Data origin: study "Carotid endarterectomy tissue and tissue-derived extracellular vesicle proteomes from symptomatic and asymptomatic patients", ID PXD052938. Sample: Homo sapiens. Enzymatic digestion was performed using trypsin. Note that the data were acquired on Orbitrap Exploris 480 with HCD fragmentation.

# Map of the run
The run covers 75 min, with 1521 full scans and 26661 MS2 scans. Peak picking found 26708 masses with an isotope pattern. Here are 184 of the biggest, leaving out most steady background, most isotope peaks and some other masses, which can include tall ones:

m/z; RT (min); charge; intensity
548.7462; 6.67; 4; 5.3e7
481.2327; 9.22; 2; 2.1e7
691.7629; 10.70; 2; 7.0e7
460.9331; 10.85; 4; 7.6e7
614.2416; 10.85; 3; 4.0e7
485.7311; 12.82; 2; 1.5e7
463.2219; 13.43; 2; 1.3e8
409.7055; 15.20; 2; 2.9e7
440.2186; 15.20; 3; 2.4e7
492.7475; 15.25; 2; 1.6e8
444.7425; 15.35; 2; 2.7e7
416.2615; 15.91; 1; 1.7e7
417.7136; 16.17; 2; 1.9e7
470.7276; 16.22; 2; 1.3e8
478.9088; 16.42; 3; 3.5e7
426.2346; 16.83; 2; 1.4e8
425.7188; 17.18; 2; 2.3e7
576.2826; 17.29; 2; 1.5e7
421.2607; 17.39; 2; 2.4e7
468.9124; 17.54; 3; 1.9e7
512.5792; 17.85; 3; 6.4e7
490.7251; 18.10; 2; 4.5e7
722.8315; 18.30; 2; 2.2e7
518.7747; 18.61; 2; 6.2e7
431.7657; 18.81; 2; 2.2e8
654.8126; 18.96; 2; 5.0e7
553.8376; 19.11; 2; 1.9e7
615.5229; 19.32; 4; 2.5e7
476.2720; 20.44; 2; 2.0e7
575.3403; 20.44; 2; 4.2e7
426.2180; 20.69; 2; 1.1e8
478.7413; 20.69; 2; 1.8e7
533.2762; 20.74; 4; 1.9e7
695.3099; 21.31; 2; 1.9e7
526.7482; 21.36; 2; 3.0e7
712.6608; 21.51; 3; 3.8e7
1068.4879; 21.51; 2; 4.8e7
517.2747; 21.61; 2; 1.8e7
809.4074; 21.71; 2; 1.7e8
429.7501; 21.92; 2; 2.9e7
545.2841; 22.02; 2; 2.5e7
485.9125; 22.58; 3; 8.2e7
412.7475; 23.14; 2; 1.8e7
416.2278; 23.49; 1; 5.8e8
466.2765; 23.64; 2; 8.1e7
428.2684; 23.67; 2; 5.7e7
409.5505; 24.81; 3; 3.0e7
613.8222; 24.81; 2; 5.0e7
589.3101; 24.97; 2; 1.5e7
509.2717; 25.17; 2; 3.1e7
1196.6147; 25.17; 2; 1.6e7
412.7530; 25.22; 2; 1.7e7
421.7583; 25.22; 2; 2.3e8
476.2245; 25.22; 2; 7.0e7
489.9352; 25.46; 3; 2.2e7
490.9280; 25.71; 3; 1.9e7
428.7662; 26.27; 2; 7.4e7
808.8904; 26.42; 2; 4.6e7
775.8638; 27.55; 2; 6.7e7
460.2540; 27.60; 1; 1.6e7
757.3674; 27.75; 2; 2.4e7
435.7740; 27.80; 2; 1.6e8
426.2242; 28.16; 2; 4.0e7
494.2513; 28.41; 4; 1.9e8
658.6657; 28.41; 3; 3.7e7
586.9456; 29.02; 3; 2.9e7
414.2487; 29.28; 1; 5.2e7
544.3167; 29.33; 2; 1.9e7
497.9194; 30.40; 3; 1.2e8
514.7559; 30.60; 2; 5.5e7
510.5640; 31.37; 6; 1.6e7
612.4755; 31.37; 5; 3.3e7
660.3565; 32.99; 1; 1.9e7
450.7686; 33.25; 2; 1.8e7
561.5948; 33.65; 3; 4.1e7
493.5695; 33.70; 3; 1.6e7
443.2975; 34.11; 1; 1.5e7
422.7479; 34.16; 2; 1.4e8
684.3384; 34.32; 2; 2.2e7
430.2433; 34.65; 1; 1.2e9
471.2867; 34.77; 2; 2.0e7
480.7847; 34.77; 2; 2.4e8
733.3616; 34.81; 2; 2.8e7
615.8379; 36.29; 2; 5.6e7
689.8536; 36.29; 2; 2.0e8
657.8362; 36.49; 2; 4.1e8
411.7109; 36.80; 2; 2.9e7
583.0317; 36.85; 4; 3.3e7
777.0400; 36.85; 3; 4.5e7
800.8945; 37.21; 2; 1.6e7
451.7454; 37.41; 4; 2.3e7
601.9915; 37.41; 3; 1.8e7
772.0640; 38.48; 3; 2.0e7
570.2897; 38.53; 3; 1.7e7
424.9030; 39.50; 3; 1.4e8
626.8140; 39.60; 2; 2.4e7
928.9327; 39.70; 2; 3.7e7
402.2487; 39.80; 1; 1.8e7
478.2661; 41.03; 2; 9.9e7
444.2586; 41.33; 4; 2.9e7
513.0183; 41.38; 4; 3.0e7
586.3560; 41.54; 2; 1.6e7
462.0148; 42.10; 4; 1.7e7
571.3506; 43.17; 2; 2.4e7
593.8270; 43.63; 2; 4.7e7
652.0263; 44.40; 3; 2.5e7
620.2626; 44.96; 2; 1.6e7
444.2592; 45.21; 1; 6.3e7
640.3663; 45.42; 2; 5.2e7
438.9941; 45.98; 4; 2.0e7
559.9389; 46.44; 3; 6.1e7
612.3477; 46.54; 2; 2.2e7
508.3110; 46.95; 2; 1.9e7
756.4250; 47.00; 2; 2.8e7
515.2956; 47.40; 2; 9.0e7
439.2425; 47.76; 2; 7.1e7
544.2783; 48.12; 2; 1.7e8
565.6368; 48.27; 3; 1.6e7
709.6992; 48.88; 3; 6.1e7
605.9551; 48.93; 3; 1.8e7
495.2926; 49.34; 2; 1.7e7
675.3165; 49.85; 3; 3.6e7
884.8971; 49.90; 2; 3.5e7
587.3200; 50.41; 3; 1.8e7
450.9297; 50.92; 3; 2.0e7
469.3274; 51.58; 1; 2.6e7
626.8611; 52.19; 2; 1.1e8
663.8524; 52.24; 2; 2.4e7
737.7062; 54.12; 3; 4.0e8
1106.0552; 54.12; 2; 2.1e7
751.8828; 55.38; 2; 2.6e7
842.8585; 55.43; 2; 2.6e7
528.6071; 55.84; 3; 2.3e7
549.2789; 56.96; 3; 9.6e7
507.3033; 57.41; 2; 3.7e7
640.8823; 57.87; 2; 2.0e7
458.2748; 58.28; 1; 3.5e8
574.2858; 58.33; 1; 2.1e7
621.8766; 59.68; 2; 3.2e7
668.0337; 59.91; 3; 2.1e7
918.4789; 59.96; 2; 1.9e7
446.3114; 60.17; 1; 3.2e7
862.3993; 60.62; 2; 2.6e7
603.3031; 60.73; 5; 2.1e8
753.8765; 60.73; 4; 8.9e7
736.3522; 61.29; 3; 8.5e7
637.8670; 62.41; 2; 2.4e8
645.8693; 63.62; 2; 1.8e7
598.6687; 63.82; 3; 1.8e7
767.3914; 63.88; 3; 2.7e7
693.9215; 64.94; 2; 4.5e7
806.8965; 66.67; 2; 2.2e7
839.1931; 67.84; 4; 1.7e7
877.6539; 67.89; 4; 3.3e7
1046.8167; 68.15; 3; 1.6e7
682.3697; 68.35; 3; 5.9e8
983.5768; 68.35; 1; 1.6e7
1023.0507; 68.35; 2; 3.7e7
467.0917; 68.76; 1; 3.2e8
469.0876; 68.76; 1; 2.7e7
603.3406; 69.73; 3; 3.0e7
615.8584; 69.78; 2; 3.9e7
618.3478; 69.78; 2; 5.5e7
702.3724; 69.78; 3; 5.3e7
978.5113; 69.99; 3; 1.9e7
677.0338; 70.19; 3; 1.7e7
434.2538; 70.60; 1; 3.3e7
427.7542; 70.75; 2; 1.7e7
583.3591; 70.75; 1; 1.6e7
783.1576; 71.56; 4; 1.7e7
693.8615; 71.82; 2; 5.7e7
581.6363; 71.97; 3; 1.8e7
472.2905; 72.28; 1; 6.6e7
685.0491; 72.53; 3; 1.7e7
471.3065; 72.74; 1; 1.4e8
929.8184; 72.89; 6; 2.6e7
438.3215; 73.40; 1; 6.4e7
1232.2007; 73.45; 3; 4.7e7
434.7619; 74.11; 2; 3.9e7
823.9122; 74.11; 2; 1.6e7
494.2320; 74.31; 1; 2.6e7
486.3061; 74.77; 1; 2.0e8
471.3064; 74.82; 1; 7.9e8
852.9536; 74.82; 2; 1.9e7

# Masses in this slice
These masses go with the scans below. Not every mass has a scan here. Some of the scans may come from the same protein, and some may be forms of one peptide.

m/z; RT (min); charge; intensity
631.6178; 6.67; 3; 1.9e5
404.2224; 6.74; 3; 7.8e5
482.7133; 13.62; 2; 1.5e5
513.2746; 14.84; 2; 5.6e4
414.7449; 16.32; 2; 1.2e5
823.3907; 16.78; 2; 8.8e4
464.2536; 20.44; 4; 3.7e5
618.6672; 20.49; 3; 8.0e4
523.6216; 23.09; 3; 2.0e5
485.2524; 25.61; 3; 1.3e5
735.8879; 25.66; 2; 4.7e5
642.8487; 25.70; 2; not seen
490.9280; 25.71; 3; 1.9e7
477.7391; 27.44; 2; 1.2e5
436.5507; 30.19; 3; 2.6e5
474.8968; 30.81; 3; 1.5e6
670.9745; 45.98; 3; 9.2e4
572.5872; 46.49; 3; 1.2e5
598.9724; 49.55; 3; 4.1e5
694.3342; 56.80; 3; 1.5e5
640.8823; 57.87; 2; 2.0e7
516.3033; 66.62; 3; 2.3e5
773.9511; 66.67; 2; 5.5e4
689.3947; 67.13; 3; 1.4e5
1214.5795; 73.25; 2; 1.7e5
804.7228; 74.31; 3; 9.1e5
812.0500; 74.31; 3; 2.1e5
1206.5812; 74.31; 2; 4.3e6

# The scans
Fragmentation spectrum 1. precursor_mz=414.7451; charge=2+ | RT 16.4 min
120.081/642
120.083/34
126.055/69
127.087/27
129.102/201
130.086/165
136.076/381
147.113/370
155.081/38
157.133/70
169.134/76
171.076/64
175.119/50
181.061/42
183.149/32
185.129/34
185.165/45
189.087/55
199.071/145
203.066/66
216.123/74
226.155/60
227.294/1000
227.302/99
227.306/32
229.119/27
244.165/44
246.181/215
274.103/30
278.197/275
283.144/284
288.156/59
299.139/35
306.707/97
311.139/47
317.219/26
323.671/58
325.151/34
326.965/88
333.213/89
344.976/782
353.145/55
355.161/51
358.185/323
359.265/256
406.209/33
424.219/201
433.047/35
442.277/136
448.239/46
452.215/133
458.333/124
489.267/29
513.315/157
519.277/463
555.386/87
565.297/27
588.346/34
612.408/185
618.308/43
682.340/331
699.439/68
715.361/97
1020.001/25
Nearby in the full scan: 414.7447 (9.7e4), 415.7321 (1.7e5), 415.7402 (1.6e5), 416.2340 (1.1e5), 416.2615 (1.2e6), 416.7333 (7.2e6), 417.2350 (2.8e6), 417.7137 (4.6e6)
Best hit: ESGPVLVK (99%)
From: Immunoglobulin heavy variable 2-26 (IGHV2-26, A0A0B4J1V2)
Matched peaks:
147.113 → y1
278.197 → y5++
359.265 → y3
246.181 → y2
129.102 → y1-H2O
612.408 → y6
130.086 → y1-NH3
199.071 → b2-H2O
452.215 → b5-H2O
458.333 → y4
306.707 → y6++
555.386 → y5
699.439 → y7
189.087 → a2
353.145 → b4-H2O
274.103 → b3
565.297 → b6-H2O

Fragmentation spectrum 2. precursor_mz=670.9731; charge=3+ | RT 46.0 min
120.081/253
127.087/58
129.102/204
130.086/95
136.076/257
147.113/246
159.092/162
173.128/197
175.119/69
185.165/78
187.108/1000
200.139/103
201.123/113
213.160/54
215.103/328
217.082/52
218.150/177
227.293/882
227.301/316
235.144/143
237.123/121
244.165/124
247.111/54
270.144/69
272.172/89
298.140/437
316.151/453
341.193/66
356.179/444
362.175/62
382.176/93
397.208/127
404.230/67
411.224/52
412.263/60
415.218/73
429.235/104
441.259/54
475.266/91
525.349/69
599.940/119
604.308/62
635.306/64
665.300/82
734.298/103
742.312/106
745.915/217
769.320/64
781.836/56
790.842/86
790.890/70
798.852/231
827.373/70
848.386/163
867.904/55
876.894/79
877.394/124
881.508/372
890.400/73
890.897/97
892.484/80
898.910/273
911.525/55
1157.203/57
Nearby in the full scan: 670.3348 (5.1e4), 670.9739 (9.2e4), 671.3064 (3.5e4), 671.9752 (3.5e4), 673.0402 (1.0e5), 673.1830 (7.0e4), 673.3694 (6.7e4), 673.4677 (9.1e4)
Best hit: DVTVLQNTDGNNNEAWAK with a sodium ion in place of a proton (+21.982 Da) (unlocalised) (90%)
From: Lactotransferrin (LTF, P02788)
Matched peaks:
187.108 → a2
316.151 → b3
298.140 → b3-H2O
215.103 → b2
898.910 → y16++
147.113 → y1
798.852 → y14++
129.102 → y1-H2O
218.150 → y2
848.386 → y15++
159.092 → imm. W
397.208 → b4-H2O
201.123 → y2-NH3
742.312 → y13++
200.139 → y2-H2O
890.897 → y16-NH3++ 13C
130.086 → y1-NH3
475.266 → y4
665.300 → precursor-NH3+++
185.165 → int(VL-CO)
415.218 → b4
890.400 → y16-NH3++
404.230 → y3
604.308 → y5
213.160 → int(VL)

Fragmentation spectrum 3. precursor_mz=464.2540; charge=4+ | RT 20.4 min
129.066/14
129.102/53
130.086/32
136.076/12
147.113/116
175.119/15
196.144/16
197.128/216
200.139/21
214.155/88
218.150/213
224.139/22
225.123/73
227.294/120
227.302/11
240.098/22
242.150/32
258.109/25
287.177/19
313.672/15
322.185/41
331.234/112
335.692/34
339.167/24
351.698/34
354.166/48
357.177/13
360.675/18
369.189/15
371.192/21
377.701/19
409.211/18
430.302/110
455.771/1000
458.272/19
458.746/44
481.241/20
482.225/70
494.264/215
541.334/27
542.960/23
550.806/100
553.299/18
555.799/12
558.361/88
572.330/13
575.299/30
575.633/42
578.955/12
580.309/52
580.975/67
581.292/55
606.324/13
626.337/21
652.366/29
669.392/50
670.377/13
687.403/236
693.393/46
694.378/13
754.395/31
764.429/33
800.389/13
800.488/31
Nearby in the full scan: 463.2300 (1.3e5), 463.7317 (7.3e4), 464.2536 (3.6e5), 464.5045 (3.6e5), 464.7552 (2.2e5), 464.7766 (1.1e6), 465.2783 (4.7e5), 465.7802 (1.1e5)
Best hit: LNRQNQIAVDEIRER (99%)
From: Myeloperoxidase (MPO, P05164)
Matched peaks:
494.264 → y8++
550.806 → y9++
580.975 → y14+++
458.746 → y7++
351.698 → y5++
754.395 → b6
542.960 → y13+++
200.139 → a2
626.337 → b5
377.701 → b6++
287.177 → y4++
409.211 → y6++
313.672 → b5++
369.189 → b6-NH3++
175.119 → y1
606.324 → y10-NH3++
800.389 → y6-NH3

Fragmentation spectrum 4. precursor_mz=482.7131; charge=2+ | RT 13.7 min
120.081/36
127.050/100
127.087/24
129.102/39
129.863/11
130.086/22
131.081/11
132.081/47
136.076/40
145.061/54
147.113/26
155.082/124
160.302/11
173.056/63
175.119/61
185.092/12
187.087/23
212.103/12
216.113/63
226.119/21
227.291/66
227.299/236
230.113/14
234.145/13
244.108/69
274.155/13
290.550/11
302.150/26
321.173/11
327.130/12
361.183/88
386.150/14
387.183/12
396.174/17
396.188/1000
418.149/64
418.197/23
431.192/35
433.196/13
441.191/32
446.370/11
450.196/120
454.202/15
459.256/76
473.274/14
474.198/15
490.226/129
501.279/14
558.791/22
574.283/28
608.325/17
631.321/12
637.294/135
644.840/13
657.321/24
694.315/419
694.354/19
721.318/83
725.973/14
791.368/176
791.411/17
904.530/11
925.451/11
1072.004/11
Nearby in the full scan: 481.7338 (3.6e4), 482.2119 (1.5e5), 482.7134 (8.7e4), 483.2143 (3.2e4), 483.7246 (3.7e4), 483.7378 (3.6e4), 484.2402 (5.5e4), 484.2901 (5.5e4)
Best hit: GWM(+15.99)DPQSK (90%)
From: P2X purinoceptor 7 (P2RX7, Q99572)
Matched peaks:
721.318 → y6
459.256 → y4
244.108 → b2
216.113 → a2
129.102 → y1-H2O
574.283 → y5
147.113 → y1
657.321 → y6-CH4SO
130.086 → y1-NH3
454.202 → y7++
474.198 → precursor-NH3++
234.145 → y2
Another precursor seems to contribute: GDPGFEGER (2+, m/z 482.21): b2 173.056, y1 175.119, b4 327.130, y3 361.183, y4 490.226, y5 637.294, y6 694.315, y7 791.368

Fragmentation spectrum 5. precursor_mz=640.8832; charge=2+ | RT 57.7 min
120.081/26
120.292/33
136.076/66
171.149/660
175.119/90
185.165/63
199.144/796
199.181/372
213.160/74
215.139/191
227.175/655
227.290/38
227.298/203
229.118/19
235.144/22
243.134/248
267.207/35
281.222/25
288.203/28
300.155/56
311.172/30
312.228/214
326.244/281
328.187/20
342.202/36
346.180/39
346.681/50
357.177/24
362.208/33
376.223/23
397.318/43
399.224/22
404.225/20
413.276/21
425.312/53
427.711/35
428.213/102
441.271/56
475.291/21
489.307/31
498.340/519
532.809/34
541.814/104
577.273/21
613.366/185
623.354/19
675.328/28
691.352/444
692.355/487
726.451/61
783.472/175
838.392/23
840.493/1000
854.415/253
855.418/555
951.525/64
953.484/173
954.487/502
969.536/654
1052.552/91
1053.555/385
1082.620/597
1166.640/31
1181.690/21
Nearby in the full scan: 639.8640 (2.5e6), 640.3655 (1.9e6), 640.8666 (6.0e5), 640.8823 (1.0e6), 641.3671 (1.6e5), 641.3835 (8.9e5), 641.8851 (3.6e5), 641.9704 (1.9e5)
Best hit: VVLEGGIDPILR (99%)
From: Myeloperoxidase (MPO, P05164)
Matched peaks:
840.493 → y8
199.144 → b2
171.149 → a2
227.175 → int(IL)
969.536 → y9
1082.620 → y10
498.340 → y4
199.181 → int(IL-CO)
243.134 → int(LE)
312.228 → b3
215.139 → int(LE-CO)
613.366 → y5
783.472 → y7
541.814 → y10++
175.119 → y1
213.160 → int(VL)
951.525 → y9-H2O
185.165 → int(VL-CO)
726.451 → y6
300.155 → int(LEG)
441.271 → b4
342.202 → int(VLE)
532.809 → y10-H2O++
288.203 → y2
357.177 → int(LEGG)
399.224 → int(VLEG)
1181.690 → y11
413.276 → a4
229.118 → int(ID)

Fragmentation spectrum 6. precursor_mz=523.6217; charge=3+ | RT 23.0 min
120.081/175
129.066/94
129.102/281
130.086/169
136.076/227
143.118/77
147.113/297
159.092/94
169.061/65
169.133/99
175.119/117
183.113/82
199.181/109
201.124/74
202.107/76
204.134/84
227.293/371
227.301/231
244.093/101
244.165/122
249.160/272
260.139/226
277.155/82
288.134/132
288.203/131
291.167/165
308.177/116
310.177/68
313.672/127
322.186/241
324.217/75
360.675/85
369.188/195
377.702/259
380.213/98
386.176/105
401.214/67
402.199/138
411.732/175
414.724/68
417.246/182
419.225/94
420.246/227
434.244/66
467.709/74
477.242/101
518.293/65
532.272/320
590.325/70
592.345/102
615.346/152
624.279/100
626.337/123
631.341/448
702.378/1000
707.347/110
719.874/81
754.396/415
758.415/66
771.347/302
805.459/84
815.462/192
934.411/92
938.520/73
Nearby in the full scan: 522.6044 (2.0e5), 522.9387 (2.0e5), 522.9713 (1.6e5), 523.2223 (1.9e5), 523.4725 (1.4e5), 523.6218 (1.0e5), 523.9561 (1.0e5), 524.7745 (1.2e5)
Against scan 3, the neutral mass is about 285.14 Da lighter. Recurring here: that scan's b5, b5++, b6, b6++ and y1.
Best hit: LNRQNQIAVDEIR (99%)
From: Myeloperoxidase (MPO, P05164)
Matched peaks:
702.378 → y6
631.341 → y5
754.396 → b6
532.272 → y4
377.702 → b6++
369.188 → b6-NH3++
815.462 → y7
417.246 → y3
288.203 → y2
313.672 → b5++
626.337 → b5
175.119 → y1
719.874 → y12-NH3++
938.520 → b8
434.244 → b7++

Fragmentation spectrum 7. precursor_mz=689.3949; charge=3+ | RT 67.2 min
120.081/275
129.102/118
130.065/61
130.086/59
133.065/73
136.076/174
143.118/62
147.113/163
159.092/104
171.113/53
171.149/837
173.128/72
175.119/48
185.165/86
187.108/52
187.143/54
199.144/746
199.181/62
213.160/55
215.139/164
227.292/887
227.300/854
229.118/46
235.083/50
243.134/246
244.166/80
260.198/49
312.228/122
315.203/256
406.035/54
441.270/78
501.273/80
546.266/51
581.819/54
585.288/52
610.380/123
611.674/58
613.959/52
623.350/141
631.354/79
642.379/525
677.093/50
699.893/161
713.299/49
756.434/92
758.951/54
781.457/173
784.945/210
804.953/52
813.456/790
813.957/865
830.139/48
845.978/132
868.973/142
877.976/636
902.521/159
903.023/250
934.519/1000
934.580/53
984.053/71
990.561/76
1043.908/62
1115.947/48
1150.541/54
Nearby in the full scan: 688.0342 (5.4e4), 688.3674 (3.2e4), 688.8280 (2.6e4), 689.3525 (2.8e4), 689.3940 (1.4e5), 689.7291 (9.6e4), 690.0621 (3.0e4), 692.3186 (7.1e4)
Relative to scan 5, this peptide measures about 785.41 Da heavier. Shared peaks include that scan's b2, b3 and b4. Moved by the same mass, divided by the ion's charge: scan 5's y10++ to 934.519 (y18++ here).
Best hit: VVLEGGIDPILRGLM(+15.99)ATPAK (99%)
From: Myeloperoxidase (MPO, P05164)
Matched peaks:
934.519 → y18++
813.957 → y16++ 13C
171.149 → a2
813.456 → y16++
199.144 → b2
877.976 → y17++
642.379 → y12++
315.203 → y3
903.023 → y18-CH4SO++ 13C
243.134 → int(LE)
784.945 → y15++
781.457 → y16-CH4SO++
215.139 → int(LE-CO)
147.113 → y1
699.893 → y13++
902.521 → y18-CH4SO++
868.973 → y17-H2O++
623.350 → y18+++
845.978 → y17-CH4SO++
610.380 → y12-CH4SO++
312.228 → b3
129.102 → y1-H2O
756.434 → y14++
185.165 → int(VL-CO)
441.270 → b4
984.053 → y19++
143.118 → int(GI-CO)
130.086 → y1-NH3
213.160 → int(VL)
171.113 → int(GI)
229.118 → int(ID)

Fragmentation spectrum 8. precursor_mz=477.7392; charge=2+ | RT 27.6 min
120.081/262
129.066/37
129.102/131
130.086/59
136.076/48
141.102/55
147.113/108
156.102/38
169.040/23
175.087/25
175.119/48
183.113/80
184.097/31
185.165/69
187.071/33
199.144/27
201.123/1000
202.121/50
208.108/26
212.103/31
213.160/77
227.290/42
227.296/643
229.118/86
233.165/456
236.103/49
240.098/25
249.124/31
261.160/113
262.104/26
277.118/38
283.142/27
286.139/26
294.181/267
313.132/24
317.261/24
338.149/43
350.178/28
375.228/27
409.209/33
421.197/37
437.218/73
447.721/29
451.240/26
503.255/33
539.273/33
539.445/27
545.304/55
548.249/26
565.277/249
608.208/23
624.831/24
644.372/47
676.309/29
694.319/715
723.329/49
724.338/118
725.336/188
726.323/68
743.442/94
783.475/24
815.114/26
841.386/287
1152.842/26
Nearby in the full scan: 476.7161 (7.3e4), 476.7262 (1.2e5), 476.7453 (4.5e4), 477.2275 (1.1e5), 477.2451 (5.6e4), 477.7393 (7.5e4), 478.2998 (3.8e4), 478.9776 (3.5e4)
Best hit: LFEQVM(+31.99)R (90%)
From: Myeloperoxidase (MPO, P05164)
Matched peaks:
694.319 → y5
233.165 → a2
841.386 → y6
120.081 → imm. F
565.277 → y4
261.160 → b2
437.218 → y3
175.119 → y1
338.149 → y2
421.197 → y6++
676.309 → y5-H2O
283.142 → y4++
548.249 → y4-NH3

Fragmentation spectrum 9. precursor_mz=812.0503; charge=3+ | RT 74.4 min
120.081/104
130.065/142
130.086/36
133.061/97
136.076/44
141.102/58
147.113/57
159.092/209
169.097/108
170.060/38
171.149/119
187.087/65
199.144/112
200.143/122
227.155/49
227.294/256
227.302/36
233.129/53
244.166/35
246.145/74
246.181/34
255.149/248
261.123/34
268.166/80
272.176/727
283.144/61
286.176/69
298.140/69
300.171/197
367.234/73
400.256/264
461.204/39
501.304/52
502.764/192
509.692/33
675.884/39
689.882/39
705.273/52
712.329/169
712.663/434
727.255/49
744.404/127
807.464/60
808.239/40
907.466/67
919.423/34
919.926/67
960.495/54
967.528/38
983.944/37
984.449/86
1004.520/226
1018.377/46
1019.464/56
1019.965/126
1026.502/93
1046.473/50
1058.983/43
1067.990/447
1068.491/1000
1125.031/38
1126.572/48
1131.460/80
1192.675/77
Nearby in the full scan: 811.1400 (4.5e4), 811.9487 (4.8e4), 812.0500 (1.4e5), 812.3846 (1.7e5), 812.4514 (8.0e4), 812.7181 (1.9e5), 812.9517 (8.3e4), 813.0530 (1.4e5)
Best hit: WLPAEYEDGFSLPYGWTPGVK with a sodium ion in place of a proton (+21.982 Da); the site is not settled (90%)
From: Myeloperoxidase (MPO, P05164)
Matched peaks:
1068.491 → y19++ 13C
272.176 → a2
1067.990 → y19++
400.256 → y4
1004.520 → y9
159.092 → imm. W
300.171 → b2
502.764 → y9++
712.329 → y19+++
744.404 → y7
1019.965 → y18++ 13C
120.081 → imm. F
984.449 → y17++ 13C
298.140 → int(PAE)
286.176 → y3-NH3
919.926 → y16++ 13C
907.466 → y8
147.113 → y1
1019.464 → y18++
501.304 → y5
727.255 → int(PAEYE(+21.98)D)
136.076 → imm. Y
1058.983 → y19-H2O++
461.204 → int(PAEY)
983.944 → y17++
130.086 → y1-NH3
246.181 → y2
919.423 → y16++

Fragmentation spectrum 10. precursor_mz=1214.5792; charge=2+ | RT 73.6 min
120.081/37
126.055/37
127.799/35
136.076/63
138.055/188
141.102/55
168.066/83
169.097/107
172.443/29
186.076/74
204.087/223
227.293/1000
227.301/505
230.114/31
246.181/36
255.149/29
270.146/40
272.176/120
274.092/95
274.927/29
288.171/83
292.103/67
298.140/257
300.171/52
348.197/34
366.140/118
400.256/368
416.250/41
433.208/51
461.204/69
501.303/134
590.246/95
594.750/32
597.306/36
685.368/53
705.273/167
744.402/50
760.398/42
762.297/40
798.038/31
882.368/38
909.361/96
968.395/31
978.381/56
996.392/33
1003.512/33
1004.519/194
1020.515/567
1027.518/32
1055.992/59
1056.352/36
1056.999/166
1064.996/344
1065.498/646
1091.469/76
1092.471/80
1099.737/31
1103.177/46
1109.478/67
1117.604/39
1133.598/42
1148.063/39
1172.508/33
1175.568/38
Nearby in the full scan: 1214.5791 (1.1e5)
Best hit: WLPAEYEDGFSLPYGW(+15.99)TPGVK (30%) / WLPAEYEDGFSLP(+15.99)YGWTPGVK (5%)
From: Myeloperoxidase (MPO, P05164), if the peptide is right
Matched peaks for the first candidate:
1065.498 → y19++ 13C
1020.515 → y9
400.256 → y4
1064.996 → y19++
298.140 → int(PAE)
705.273 → int(PAEYED)
501.303 → y5
272.176 → a2
590.246 → int(PAEYE)
461.204 → int(PAEY)
136.076 → imm. Y
1055.992 → y19-H2O++
685.368 → y6-H2O
300.171 → b2
760.398 → y7
1133.598 → y10
120.081 → imm. F
597.306 → b5
246.181 → y2

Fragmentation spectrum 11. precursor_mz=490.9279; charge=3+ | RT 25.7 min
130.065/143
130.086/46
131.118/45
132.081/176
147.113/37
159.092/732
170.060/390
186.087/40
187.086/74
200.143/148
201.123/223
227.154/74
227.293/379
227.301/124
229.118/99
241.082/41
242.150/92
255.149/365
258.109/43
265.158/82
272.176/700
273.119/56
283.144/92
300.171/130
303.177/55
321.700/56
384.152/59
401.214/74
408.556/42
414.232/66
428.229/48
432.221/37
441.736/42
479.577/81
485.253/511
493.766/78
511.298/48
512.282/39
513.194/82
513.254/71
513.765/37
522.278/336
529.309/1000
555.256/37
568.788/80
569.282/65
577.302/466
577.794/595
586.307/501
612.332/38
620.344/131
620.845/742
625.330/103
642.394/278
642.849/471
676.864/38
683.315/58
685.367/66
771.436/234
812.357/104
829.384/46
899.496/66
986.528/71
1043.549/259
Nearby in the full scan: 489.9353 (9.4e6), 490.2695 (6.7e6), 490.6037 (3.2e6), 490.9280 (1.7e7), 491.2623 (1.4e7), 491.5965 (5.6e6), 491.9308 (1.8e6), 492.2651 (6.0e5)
Best hit: WLQGSQELPREK (99%)
From: Immunoglobulin alpha-2 heavy chain (P0DOX2) (or a close relative)
Matched peaks:
529.309 → y4
159.092 → imm. W
272.176 → a2
577.794 → y10-NH3++
485.253 → b4
586.307 → y10++
642.849 → y11++
577.302 → y10-H2O++
522.278 → y9++
642.394 → y5
1043.549 → y9
771.436 → y6
300.171 → b2
812.357 → b7-NH3
242.150 → int(LQ)
265.158 → y4++
493.766 → y8++
986.528 → y8
899.496 → y7
683.315 → b6-NH3
321.700 → y5++
273.119 → int(QGS)
428.229 → b3
511.298 → y4-H2O
130.086 → y1-NH3
829.384 → b7
258.109 → int(QE)
441.736 → y7-NH3++
186.087 → int(QG)
512.282 → y4-NH3
147.113 → y1
555.256 → b5-NH3
513.765 → y9-NH3++

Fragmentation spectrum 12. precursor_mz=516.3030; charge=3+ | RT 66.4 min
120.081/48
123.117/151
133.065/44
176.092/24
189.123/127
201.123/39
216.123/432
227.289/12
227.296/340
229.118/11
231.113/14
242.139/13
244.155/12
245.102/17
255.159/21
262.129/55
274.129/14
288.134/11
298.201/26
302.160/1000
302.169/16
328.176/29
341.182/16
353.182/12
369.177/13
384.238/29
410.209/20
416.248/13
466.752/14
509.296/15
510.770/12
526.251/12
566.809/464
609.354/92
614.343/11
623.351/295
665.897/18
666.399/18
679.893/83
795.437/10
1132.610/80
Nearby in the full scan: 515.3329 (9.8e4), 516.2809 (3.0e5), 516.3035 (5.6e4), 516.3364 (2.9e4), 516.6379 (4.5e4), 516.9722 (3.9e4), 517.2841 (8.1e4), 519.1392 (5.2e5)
Best hit: LSLHRPALEDLLLG (85%)
From: Immunoglobulin alpha-2 heavy chain (P0DOX2) (or a close relative)
Matched peaks:
566.809 → b10++
623.351 → b11++
189.123 → y2
679.893 → b12++
1132.610 → b10
201.123 → b2
509.296 → b9++
526.251 → int(PALED)
614.343 → b11-H2O++

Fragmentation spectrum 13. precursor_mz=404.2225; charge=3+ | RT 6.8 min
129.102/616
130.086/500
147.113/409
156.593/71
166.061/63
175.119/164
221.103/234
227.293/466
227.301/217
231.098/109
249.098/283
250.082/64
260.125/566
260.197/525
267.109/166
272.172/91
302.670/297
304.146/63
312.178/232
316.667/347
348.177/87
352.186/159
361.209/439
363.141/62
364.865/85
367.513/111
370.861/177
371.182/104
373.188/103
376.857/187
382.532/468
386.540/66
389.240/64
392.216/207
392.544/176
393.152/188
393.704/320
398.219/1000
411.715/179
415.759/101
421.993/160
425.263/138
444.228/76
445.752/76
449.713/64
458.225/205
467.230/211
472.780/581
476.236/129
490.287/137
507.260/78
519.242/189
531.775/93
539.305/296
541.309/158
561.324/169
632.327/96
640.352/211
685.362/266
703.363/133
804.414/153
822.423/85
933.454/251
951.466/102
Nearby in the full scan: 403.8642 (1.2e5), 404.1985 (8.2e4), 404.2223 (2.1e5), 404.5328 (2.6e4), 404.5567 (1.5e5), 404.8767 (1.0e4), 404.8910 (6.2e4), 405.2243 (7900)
Best hit: EHNRLATELK (99%)
From: Myeloperoxidase (MPO, P05164)
Matched peaks:
398.219 → precursor-H2O+++
129.102 → y1-H2O
472.780 → y8++
260.125 → b4-H2O++
260.197 → y2
130.086 → y1-NH3
361.209 → y9+++
147.113 → y1
316.667 → b5-H2O++
249.098 → b2-H2O
933.454 → b8-H2O
467.230 → b8-H2O++
519.242 → b4-H2O
411.715 → b7++
561.324 → y5
267.109 → b2
352.186 → b6-H2O++
541.309 → y9++
804.414 → b7-H2O
490.287 → y4
703.363 → b6-H2O
476.236 → b8++
231.098 → int(TE)
951.466 → b8
415.759 → y7++
632.327 → b5-H2O
822.423 → b7
389.240 → y3
363.141 → b3-H2O

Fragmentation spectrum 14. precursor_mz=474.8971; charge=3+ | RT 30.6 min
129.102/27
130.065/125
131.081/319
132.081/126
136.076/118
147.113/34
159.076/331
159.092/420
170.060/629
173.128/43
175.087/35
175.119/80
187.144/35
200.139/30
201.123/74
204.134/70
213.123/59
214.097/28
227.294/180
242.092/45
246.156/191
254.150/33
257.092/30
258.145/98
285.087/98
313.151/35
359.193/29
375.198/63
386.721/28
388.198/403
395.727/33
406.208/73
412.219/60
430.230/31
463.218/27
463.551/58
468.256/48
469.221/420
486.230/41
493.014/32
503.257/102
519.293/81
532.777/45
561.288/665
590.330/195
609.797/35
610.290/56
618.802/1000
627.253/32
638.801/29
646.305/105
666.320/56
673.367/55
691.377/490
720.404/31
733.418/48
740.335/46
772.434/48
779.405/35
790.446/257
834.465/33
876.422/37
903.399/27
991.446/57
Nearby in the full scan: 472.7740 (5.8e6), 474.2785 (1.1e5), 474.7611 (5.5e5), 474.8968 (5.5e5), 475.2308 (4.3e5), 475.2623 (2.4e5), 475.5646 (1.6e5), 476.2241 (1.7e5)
Best hit: WDGERLYQEAR (99%)
From: Myeloperoxidase (MPO, P05164)
Matched peaks:
618.802 → y10++
561.288 → y9++
159.092 → imm. W
469.221 → precursor-NH3+++
246.156 → y2
136.076 → imm. Y
503.257 → y4
175.119 → y1
375.198 → y3
610.290 → y10-NH3++
666.320 → y5
468.256 → y7++
740.335 → b6-NH3
532.777 → y8++
486.230 → y4-NH3
609.797 → y10-H2O++
779.405 → y6
627.253 → b5-NH3
903.399 → b7-NH3

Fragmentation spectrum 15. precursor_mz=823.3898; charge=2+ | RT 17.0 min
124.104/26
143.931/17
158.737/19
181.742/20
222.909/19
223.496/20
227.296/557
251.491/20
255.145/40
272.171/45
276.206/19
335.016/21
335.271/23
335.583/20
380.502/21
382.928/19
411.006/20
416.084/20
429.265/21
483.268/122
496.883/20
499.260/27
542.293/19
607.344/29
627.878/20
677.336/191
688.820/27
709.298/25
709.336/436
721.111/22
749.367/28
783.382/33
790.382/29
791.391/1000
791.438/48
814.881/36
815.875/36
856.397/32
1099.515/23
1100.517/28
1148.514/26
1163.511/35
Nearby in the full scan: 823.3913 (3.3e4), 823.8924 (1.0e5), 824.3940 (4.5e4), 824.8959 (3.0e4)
Best hit: LDNRYQPM(+15.99)EPNPR (90%)
From: Myeloperoxidase (MPO, P05164)
Matched peaks:
791.391 → precursor-CH4SO++
709.336 → y11++
677.336 → y11-CH4SO++
483.268 → y4
272.171 → y2
255.145 → y2-NH3
814.881 → precursor-NH3++
1163.511 → b9
856.397 → y7
790.382 → b6
1100.517 → b9-CH4SO 13C
499.260 → b4
1099.515 → b9-CH4SO

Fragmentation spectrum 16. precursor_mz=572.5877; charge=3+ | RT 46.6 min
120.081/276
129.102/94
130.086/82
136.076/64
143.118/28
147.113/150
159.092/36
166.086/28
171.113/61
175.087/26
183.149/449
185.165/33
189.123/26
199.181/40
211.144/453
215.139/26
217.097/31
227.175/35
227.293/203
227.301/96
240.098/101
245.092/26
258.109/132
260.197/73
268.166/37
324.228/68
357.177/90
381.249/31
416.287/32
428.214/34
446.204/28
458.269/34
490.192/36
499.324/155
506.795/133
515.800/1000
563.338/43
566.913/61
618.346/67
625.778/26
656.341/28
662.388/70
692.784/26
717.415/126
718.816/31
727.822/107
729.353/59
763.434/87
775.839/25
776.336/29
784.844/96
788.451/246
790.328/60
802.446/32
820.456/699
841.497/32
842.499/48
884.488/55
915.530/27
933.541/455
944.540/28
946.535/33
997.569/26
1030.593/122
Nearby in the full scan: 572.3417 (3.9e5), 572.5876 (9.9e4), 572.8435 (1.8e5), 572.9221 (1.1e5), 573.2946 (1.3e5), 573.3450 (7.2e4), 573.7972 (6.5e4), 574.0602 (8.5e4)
Best hit: FNWYVDGVEVHNAK with a calcium ion in place of two protons (+37.947 Da); the site is not settled (40%)
From: Immunoglobulin gamma-1 heavy chain (P0DOX5) (or a close relative), if the peptide is right
Matched peaks:
120.081 → imm. F
147.113 → y1
727.822 → y12++
784.844 → y13++
129.102 → y1-H2O
130.086 → y1-NH3
136.076 → imm. Y
566.913 → precursor-NH3+++
159.092 → imm. W
718.816 → y12-H2O++
776.336 → y13-NH3++
446.204 → y8++
692.784 → b11++
625.778 → y11-H2O++
245.092 → b2-NH3
775.839 → y13-H2O++

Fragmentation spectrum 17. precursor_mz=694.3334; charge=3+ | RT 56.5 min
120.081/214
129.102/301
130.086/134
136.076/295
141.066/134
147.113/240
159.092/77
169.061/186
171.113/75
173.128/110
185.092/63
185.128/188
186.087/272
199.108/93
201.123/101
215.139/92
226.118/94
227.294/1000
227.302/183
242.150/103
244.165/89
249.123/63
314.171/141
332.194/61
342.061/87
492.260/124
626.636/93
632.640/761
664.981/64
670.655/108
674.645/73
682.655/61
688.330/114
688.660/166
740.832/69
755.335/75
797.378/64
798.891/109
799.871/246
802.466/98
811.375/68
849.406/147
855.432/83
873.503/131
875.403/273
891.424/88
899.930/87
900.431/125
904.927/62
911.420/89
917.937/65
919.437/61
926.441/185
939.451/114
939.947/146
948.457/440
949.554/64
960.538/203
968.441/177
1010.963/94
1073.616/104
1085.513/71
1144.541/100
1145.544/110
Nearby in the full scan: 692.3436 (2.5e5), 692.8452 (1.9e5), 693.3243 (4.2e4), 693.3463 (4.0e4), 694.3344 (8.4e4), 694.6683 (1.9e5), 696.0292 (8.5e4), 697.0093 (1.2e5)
Best hit: ANPTVTLFPPSSEELQANK, carrying a calcium ion in place of two protons (+37.947 Da) at an undetermined site (40%)
From: Immunoglobulin lambda-1 light chain (P0DOX8) (or a close relative), if the peptide is right
Matched peaks:
632.640 → y17+++
948.457 → y17++
129.102 → y1-H2O
186.087 → b2
799.871 → y14++
147.113 → y1
120.081 → imm. F
169.061 → b2-NH3
688.660 → precursor-NH3+++
849.406 → y15++
939.947 → y17-NH3++
130.086 → y1-NH3
900.431 → y16++ 13C
939.451 → y17-H2O++
688.330 → precursor-H2O+++
670.655 → y18+++
891.424 → y16-NH3++
342.061 → int(SSE(+37.95))
899.930 → y16++
740.832 → y13-NH3++
332.194 → y3

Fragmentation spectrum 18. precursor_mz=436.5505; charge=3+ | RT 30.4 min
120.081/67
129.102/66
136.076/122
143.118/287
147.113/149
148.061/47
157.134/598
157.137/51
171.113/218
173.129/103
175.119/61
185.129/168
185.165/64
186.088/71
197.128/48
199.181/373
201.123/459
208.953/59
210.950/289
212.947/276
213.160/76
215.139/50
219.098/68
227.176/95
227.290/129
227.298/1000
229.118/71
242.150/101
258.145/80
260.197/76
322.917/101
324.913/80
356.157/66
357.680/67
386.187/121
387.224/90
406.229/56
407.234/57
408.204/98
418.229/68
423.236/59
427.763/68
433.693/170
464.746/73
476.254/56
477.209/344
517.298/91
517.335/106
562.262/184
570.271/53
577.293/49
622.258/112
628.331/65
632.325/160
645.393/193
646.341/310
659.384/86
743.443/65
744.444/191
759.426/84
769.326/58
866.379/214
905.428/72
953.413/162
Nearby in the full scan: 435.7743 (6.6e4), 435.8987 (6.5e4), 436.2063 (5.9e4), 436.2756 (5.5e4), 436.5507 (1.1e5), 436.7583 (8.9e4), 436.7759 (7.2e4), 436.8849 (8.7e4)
Best hit: ALGISPFHEHAE (99%)
From: Transthyretin (TTR, P02766)
Matched peaks:
157.134 → a2
477.209 → y8++
866.379 → y7
562.262 → y10++
433.693 → y7++
185.129 → b2
953.413 → y8
622.258 → y5
242.150 → b3
258.145 → int(GIS)
219.098 → y2
120.081 → imm. F
356.157 → y3
769.326 → y6
148.061 → y1

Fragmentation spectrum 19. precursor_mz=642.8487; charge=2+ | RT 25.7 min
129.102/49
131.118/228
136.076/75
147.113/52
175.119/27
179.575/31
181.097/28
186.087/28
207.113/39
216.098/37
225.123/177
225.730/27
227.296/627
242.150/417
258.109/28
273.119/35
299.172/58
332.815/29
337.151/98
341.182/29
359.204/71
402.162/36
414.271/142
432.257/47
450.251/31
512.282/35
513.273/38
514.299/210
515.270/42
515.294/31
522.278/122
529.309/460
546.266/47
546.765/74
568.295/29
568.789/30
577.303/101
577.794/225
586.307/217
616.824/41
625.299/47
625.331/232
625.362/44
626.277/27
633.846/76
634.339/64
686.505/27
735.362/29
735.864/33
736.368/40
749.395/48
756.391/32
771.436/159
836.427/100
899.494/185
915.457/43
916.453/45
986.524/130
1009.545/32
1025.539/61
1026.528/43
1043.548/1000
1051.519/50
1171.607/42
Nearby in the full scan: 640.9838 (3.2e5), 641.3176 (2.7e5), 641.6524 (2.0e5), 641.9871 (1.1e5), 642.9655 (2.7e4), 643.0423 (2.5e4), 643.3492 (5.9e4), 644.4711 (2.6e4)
Relative to scan 11, this peptide measures about 186.08 Da lighter. The peaks in common include that scan's y1, y4, y6, y7, y8, y9, y9++ and y10++. Shifted by that mass: scan 11's b3 to 242.150 (b2 here), b4 to 299.172 (b3 here).
Best hit: LQGSQELPREK (99%)
From: Immunoglobulin alpha-2 heavy chain (P0DOX2) (or a close relative)
Matched peaks:
1043.548 → y9
529.309 → y4
242.150 → b2
577.794 → y10-NH3++
586.307 → y10++
899.494 → y7
225.123 → b2-NH3
771.436 → y6
986.524 → y8
522.278 → y9++
577.303 → y10-H2O++
633.846 → precursor-H2O++
634.339 → precursor-NH3++
1025.539 → y9-H2O
299.172 → b3
147.113 → y1
129.102 → y1-H2O
625.299 → b6-H2O
432.257 → y3
625.362 → y5-NH3
1026.528 → y9-NH3
1171.607 → y10
513.273 → y9-H2O++
216.098 → int(SQ)
402.162 → int(GSQE)
273.119 → int(QGS)
512.282 → y4-NH3
1009.545 → b9
756.391 → b7
450.251 → y7++
186.087 → int(QG)
258.109 → int(QE)
626.277 → b6-NH3

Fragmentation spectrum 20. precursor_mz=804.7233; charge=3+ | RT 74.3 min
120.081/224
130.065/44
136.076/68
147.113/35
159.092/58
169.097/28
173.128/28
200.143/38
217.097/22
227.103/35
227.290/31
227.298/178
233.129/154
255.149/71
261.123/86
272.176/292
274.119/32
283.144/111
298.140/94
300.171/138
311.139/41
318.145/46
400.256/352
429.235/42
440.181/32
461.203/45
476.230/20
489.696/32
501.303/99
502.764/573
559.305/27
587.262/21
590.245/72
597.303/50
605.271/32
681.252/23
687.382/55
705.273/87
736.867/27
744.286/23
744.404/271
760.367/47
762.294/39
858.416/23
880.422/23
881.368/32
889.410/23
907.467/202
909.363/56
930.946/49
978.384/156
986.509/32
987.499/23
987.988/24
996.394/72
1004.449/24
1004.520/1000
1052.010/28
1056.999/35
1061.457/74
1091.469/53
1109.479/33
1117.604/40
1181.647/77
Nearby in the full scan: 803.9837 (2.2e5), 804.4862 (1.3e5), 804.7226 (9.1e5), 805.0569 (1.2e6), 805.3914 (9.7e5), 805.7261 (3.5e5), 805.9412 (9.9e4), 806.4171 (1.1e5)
Against scan 9, the neutral mass is about 21.98 Da lighter. Recurring here: that scan's b2, y1, y4, y5, y7, y8, y9 and y9++. Moved by the same mass, divided by the ion's charge: that scan's y19++ to 1056.999.
Best hit: WLPAEYEDGFSLPYGWTPGVK (99%)
From: Myeloperoxidase (MPO, P05164)
Matched peaks:
1004.520 → y9
502.764 → y9++
400.256 → y4
272.176 → a2
744.404 → y7
120.081 → imm. F
907.467 → y8
233.129 → int(PY-CO)
300.171 → b2
501.303 → y5
298.140 → int(PAE)
705.273 → int(PAEYED)
261.123 → int(PY)
1061.457 → b9
590.245 → int(PAEYE)
136.076 → imm. Y
159.092 → imm. W
687.382 → y6
597.303 → b5
760.367 → b6
318.145 → int(PYG)
461.203 → int(PAEY)
1117.604 → y10
147.113 → y1
1056.999 → y19++
605.271 → int(PYGWT)
986.509 → y9-H2O
169.097 → int(PA)
559.305 → y10++
987.499 → y9-NH3
889.410 → b7

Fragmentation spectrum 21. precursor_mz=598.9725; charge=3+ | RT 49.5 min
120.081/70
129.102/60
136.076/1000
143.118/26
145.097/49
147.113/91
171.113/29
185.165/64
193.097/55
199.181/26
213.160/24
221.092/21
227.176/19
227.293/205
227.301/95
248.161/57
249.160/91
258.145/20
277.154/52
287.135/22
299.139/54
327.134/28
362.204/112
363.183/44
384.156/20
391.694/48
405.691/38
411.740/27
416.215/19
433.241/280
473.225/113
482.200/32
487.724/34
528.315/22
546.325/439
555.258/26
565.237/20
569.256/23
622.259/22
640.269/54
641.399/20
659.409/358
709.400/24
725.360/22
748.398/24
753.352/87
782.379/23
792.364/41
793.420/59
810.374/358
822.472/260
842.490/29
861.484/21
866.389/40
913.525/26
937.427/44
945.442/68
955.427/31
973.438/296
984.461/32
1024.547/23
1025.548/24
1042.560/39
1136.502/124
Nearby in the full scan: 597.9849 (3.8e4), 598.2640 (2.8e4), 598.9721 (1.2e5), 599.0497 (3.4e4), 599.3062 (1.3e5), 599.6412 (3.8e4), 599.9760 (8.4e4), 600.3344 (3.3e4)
Best hit: AGDHTTGLGYYLLANTK (99%)
From: MAM domain-containing protein 2 (MAMDC2, Q7Z304)
Matched peaks:
136.076 → imm. Y
546.325 → y5
659.409 → y6
810.374 → b9
973.438 → b10
433.241 → y4
822.472 → y7
1136.502 → b11
362.204 → y3
147.113 → y1
249.160 → int(YL-CO)
753.352 → b8
945.442 → a10
129.102 → y1-H2O
248.161 → y2
193.097 → int(GY-CO)
640.269 → b7
299.139 → int(YY-CO)
277.154 → int(YL)
792.364 → b9-H2O
1042.560 → y9
405.691 → b9++
482.200 → b5
955.427 → b10-H2O
171.113 → int(GL)
327.134 → int(YY)
411.740 → y7++
143.118 → int(GL-CO)
199.181 → int(LL-CO)
1025.548 → y9-H2O 13C
782.379 → a9
1024.547 → y9-H2O
725.360 → a8
528.315 → y5-H2O
622.259 → b7-H2O
287.135 → int(ANT)
221.092 → int(GY)
384.156 → int(GYY)
641.399 → y6-H2O
565.237 → b6-H2O
416.215 → y4-NH3
227.176 → int(LL)

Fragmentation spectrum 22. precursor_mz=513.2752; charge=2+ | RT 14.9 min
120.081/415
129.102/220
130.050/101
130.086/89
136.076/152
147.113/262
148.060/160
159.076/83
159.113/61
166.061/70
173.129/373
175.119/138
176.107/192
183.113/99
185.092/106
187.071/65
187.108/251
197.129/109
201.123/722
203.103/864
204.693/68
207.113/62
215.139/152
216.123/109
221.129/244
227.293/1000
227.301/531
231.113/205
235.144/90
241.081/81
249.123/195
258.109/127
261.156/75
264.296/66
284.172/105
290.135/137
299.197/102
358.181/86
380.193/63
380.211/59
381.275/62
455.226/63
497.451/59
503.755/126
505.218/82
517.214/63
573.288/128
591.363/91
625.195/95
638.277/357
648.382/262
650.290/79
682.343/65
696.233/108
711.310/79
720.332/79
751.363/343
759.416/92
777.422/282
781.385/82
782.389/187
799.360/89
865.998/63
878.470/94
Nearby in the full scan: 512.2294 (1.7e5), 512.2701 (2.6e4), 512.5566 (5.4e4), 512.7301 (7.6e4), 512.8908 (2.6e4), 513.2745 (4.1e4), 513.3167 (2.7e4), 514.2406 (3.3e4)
Best hit: FTEGPPLHK (95%)
From: Matrix metalloproteinase-9 (MMP9, P14780)
Matched peaks:
120.081 → imm. F
777.422 → y7
648.382 → y6
147.113 → y1
221.129 → a2
129.102 → y1-H2O
231.113 → b2-H2O
249.123 → b2
284.172 → y2
878.470 → y8
759.416 → y7-H2O
591.363 → y5
130.086 → y1-NH3
380.211 → y7-H2O++

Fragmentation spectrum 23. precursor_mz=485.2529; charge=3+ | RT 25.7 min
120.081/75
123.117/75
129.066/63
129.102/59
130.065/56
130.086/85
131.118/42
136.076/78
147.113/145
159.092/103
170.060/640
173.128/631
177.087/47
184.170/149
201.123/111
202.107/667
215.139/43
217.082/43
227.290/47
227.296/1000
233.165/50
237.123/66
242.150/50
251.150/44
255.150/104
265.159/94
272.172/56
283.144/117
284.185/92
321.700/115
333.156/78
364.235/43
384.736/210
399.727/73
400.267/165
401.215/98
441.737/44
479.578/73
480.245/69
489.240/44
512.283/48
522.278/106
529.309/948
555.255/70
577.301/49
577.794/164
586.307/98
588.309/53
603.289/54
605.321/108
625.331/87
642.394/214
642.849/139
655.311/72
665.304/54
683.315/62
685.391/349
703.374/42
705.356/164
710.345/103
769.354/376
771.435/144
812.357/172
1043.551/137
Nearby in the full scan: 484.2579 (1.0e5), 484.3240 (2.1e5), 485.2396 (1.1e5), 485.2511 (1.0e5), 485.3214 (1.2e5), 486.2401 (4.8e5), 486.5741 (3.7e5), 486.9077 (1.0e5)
Best hit: unassigned

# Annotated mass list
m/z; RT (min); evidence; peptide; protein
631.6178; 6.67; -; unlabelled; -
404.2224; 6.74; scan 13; EHNRLATELK; MPO
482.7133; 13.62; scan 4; GWM(+15.99)DPQSK; P2RX7
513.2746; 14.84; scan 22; FTEGPPLHK; MMP9
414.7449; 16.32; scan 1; ESGPVLVK; IGHV2-26
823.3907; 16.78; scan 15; LDNRYQPM(+15.99)EPNPR; MPO
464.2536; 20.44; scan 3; LNRQNQIAVDEIRER; MPO
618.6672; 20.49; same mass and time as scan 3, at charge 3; LNRQNQIAVDEIRER; MPO
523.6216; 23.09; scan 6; LNRQNQIAVDEIR; MPO
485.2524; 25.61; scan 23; unlabelled; -
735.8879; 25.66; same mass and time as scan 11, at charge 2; WLQGSQELPREK; Immunoglobulin alpha-2 heavy chain (P0DOX2) (or a close relative)
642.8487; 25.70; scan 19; LQGSQELPREK; Immunoglobulin alpha-2 heavy chain (P0DOX2) (or a close relative)
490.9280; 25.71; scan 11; WLQGSQELPREK; Immunoglobulin alpha-2 heavy chain (P0DOX2) (or a close relative)
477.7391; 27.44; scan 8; LFEQVM(+31.99)R; MPO
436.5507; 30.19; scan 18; ALGISPFHEHAE; TTR
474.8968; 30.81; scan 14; WDGERLYQEAR; MPO
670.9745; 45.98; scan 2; DVTVLQNTDGNNNEAWAK with a sodium ion in place of a proton (+21.982 Da) (unlocalised); LTF
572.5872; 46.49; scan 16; FNWYVDGVEVHNAK and a calcium ion in place of two protons (+37.947 Da), position not fixed by the fragments (only a guess); Immunoglobulin gamma-1 heavy chain (P0DOX5) (or a close relative), if the peptide is right
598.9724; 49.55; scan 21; AGDHTTGLGYYLLANTK; MAMDC2
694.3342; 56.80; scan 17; ANPTVTLFPPSSEELQANK with a calcium ion in place of two protons (+37.947 Da); the site is not settled (only a guess); Immunoglobulin lambda-1 light chain (P0DOX8) (or a close relative), if the peptide is right
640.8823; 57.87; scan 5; VVLEGGIDPILR; MPO
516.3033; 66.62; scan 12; LSLHRPALEDLLLG; Immunoglobulin alpha-2 heavy chain (P0DOX2) (or a close relative)
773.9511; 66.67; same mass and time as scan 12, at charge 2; LSLHRPALEDLLLG; Immunoglobulin alpha-2 heavy chain (P0DOX2) (or a close relative)
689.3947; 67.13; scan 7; VVLEGGIDPILRGLM(+15.99)ATPAK; MPO
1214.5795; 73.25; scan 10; WLPAEYEDGFSLPYGW(+15.99)TPGVK (only a guess); MPO, if the peptide is right
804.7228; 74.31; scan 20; WLPAEYEDGFSLPYGWTPGVK; MPO
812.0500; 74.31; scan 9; WLPAEYEDGFSLPYGWTPGVK + a sodium ion in place of a proton (+21.982 Da) (site open); MPO
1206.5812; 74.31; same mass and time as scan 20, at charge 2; WLPAEYEDGFSLPYGWTPGVK; MPO

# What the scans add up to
- Scans 3, 5, 6, 7, 8, 9, 13, 14, 15 and 20: 9 peptides of Myeloperoxidase (MPO, P05164). These scans cover residues 198-218, 422-431, 437-447, 512-524 and 537-578 of its 745 residues. Scan 10 may belong here too.
- Scans 11, 12 and 19: 3 peptides of Immunoglobulin alpha-2 heavy chain (P0DOX2). These scans cover residues 229-242 and 366-377 of its 455 residues. Each could also come from a close relative.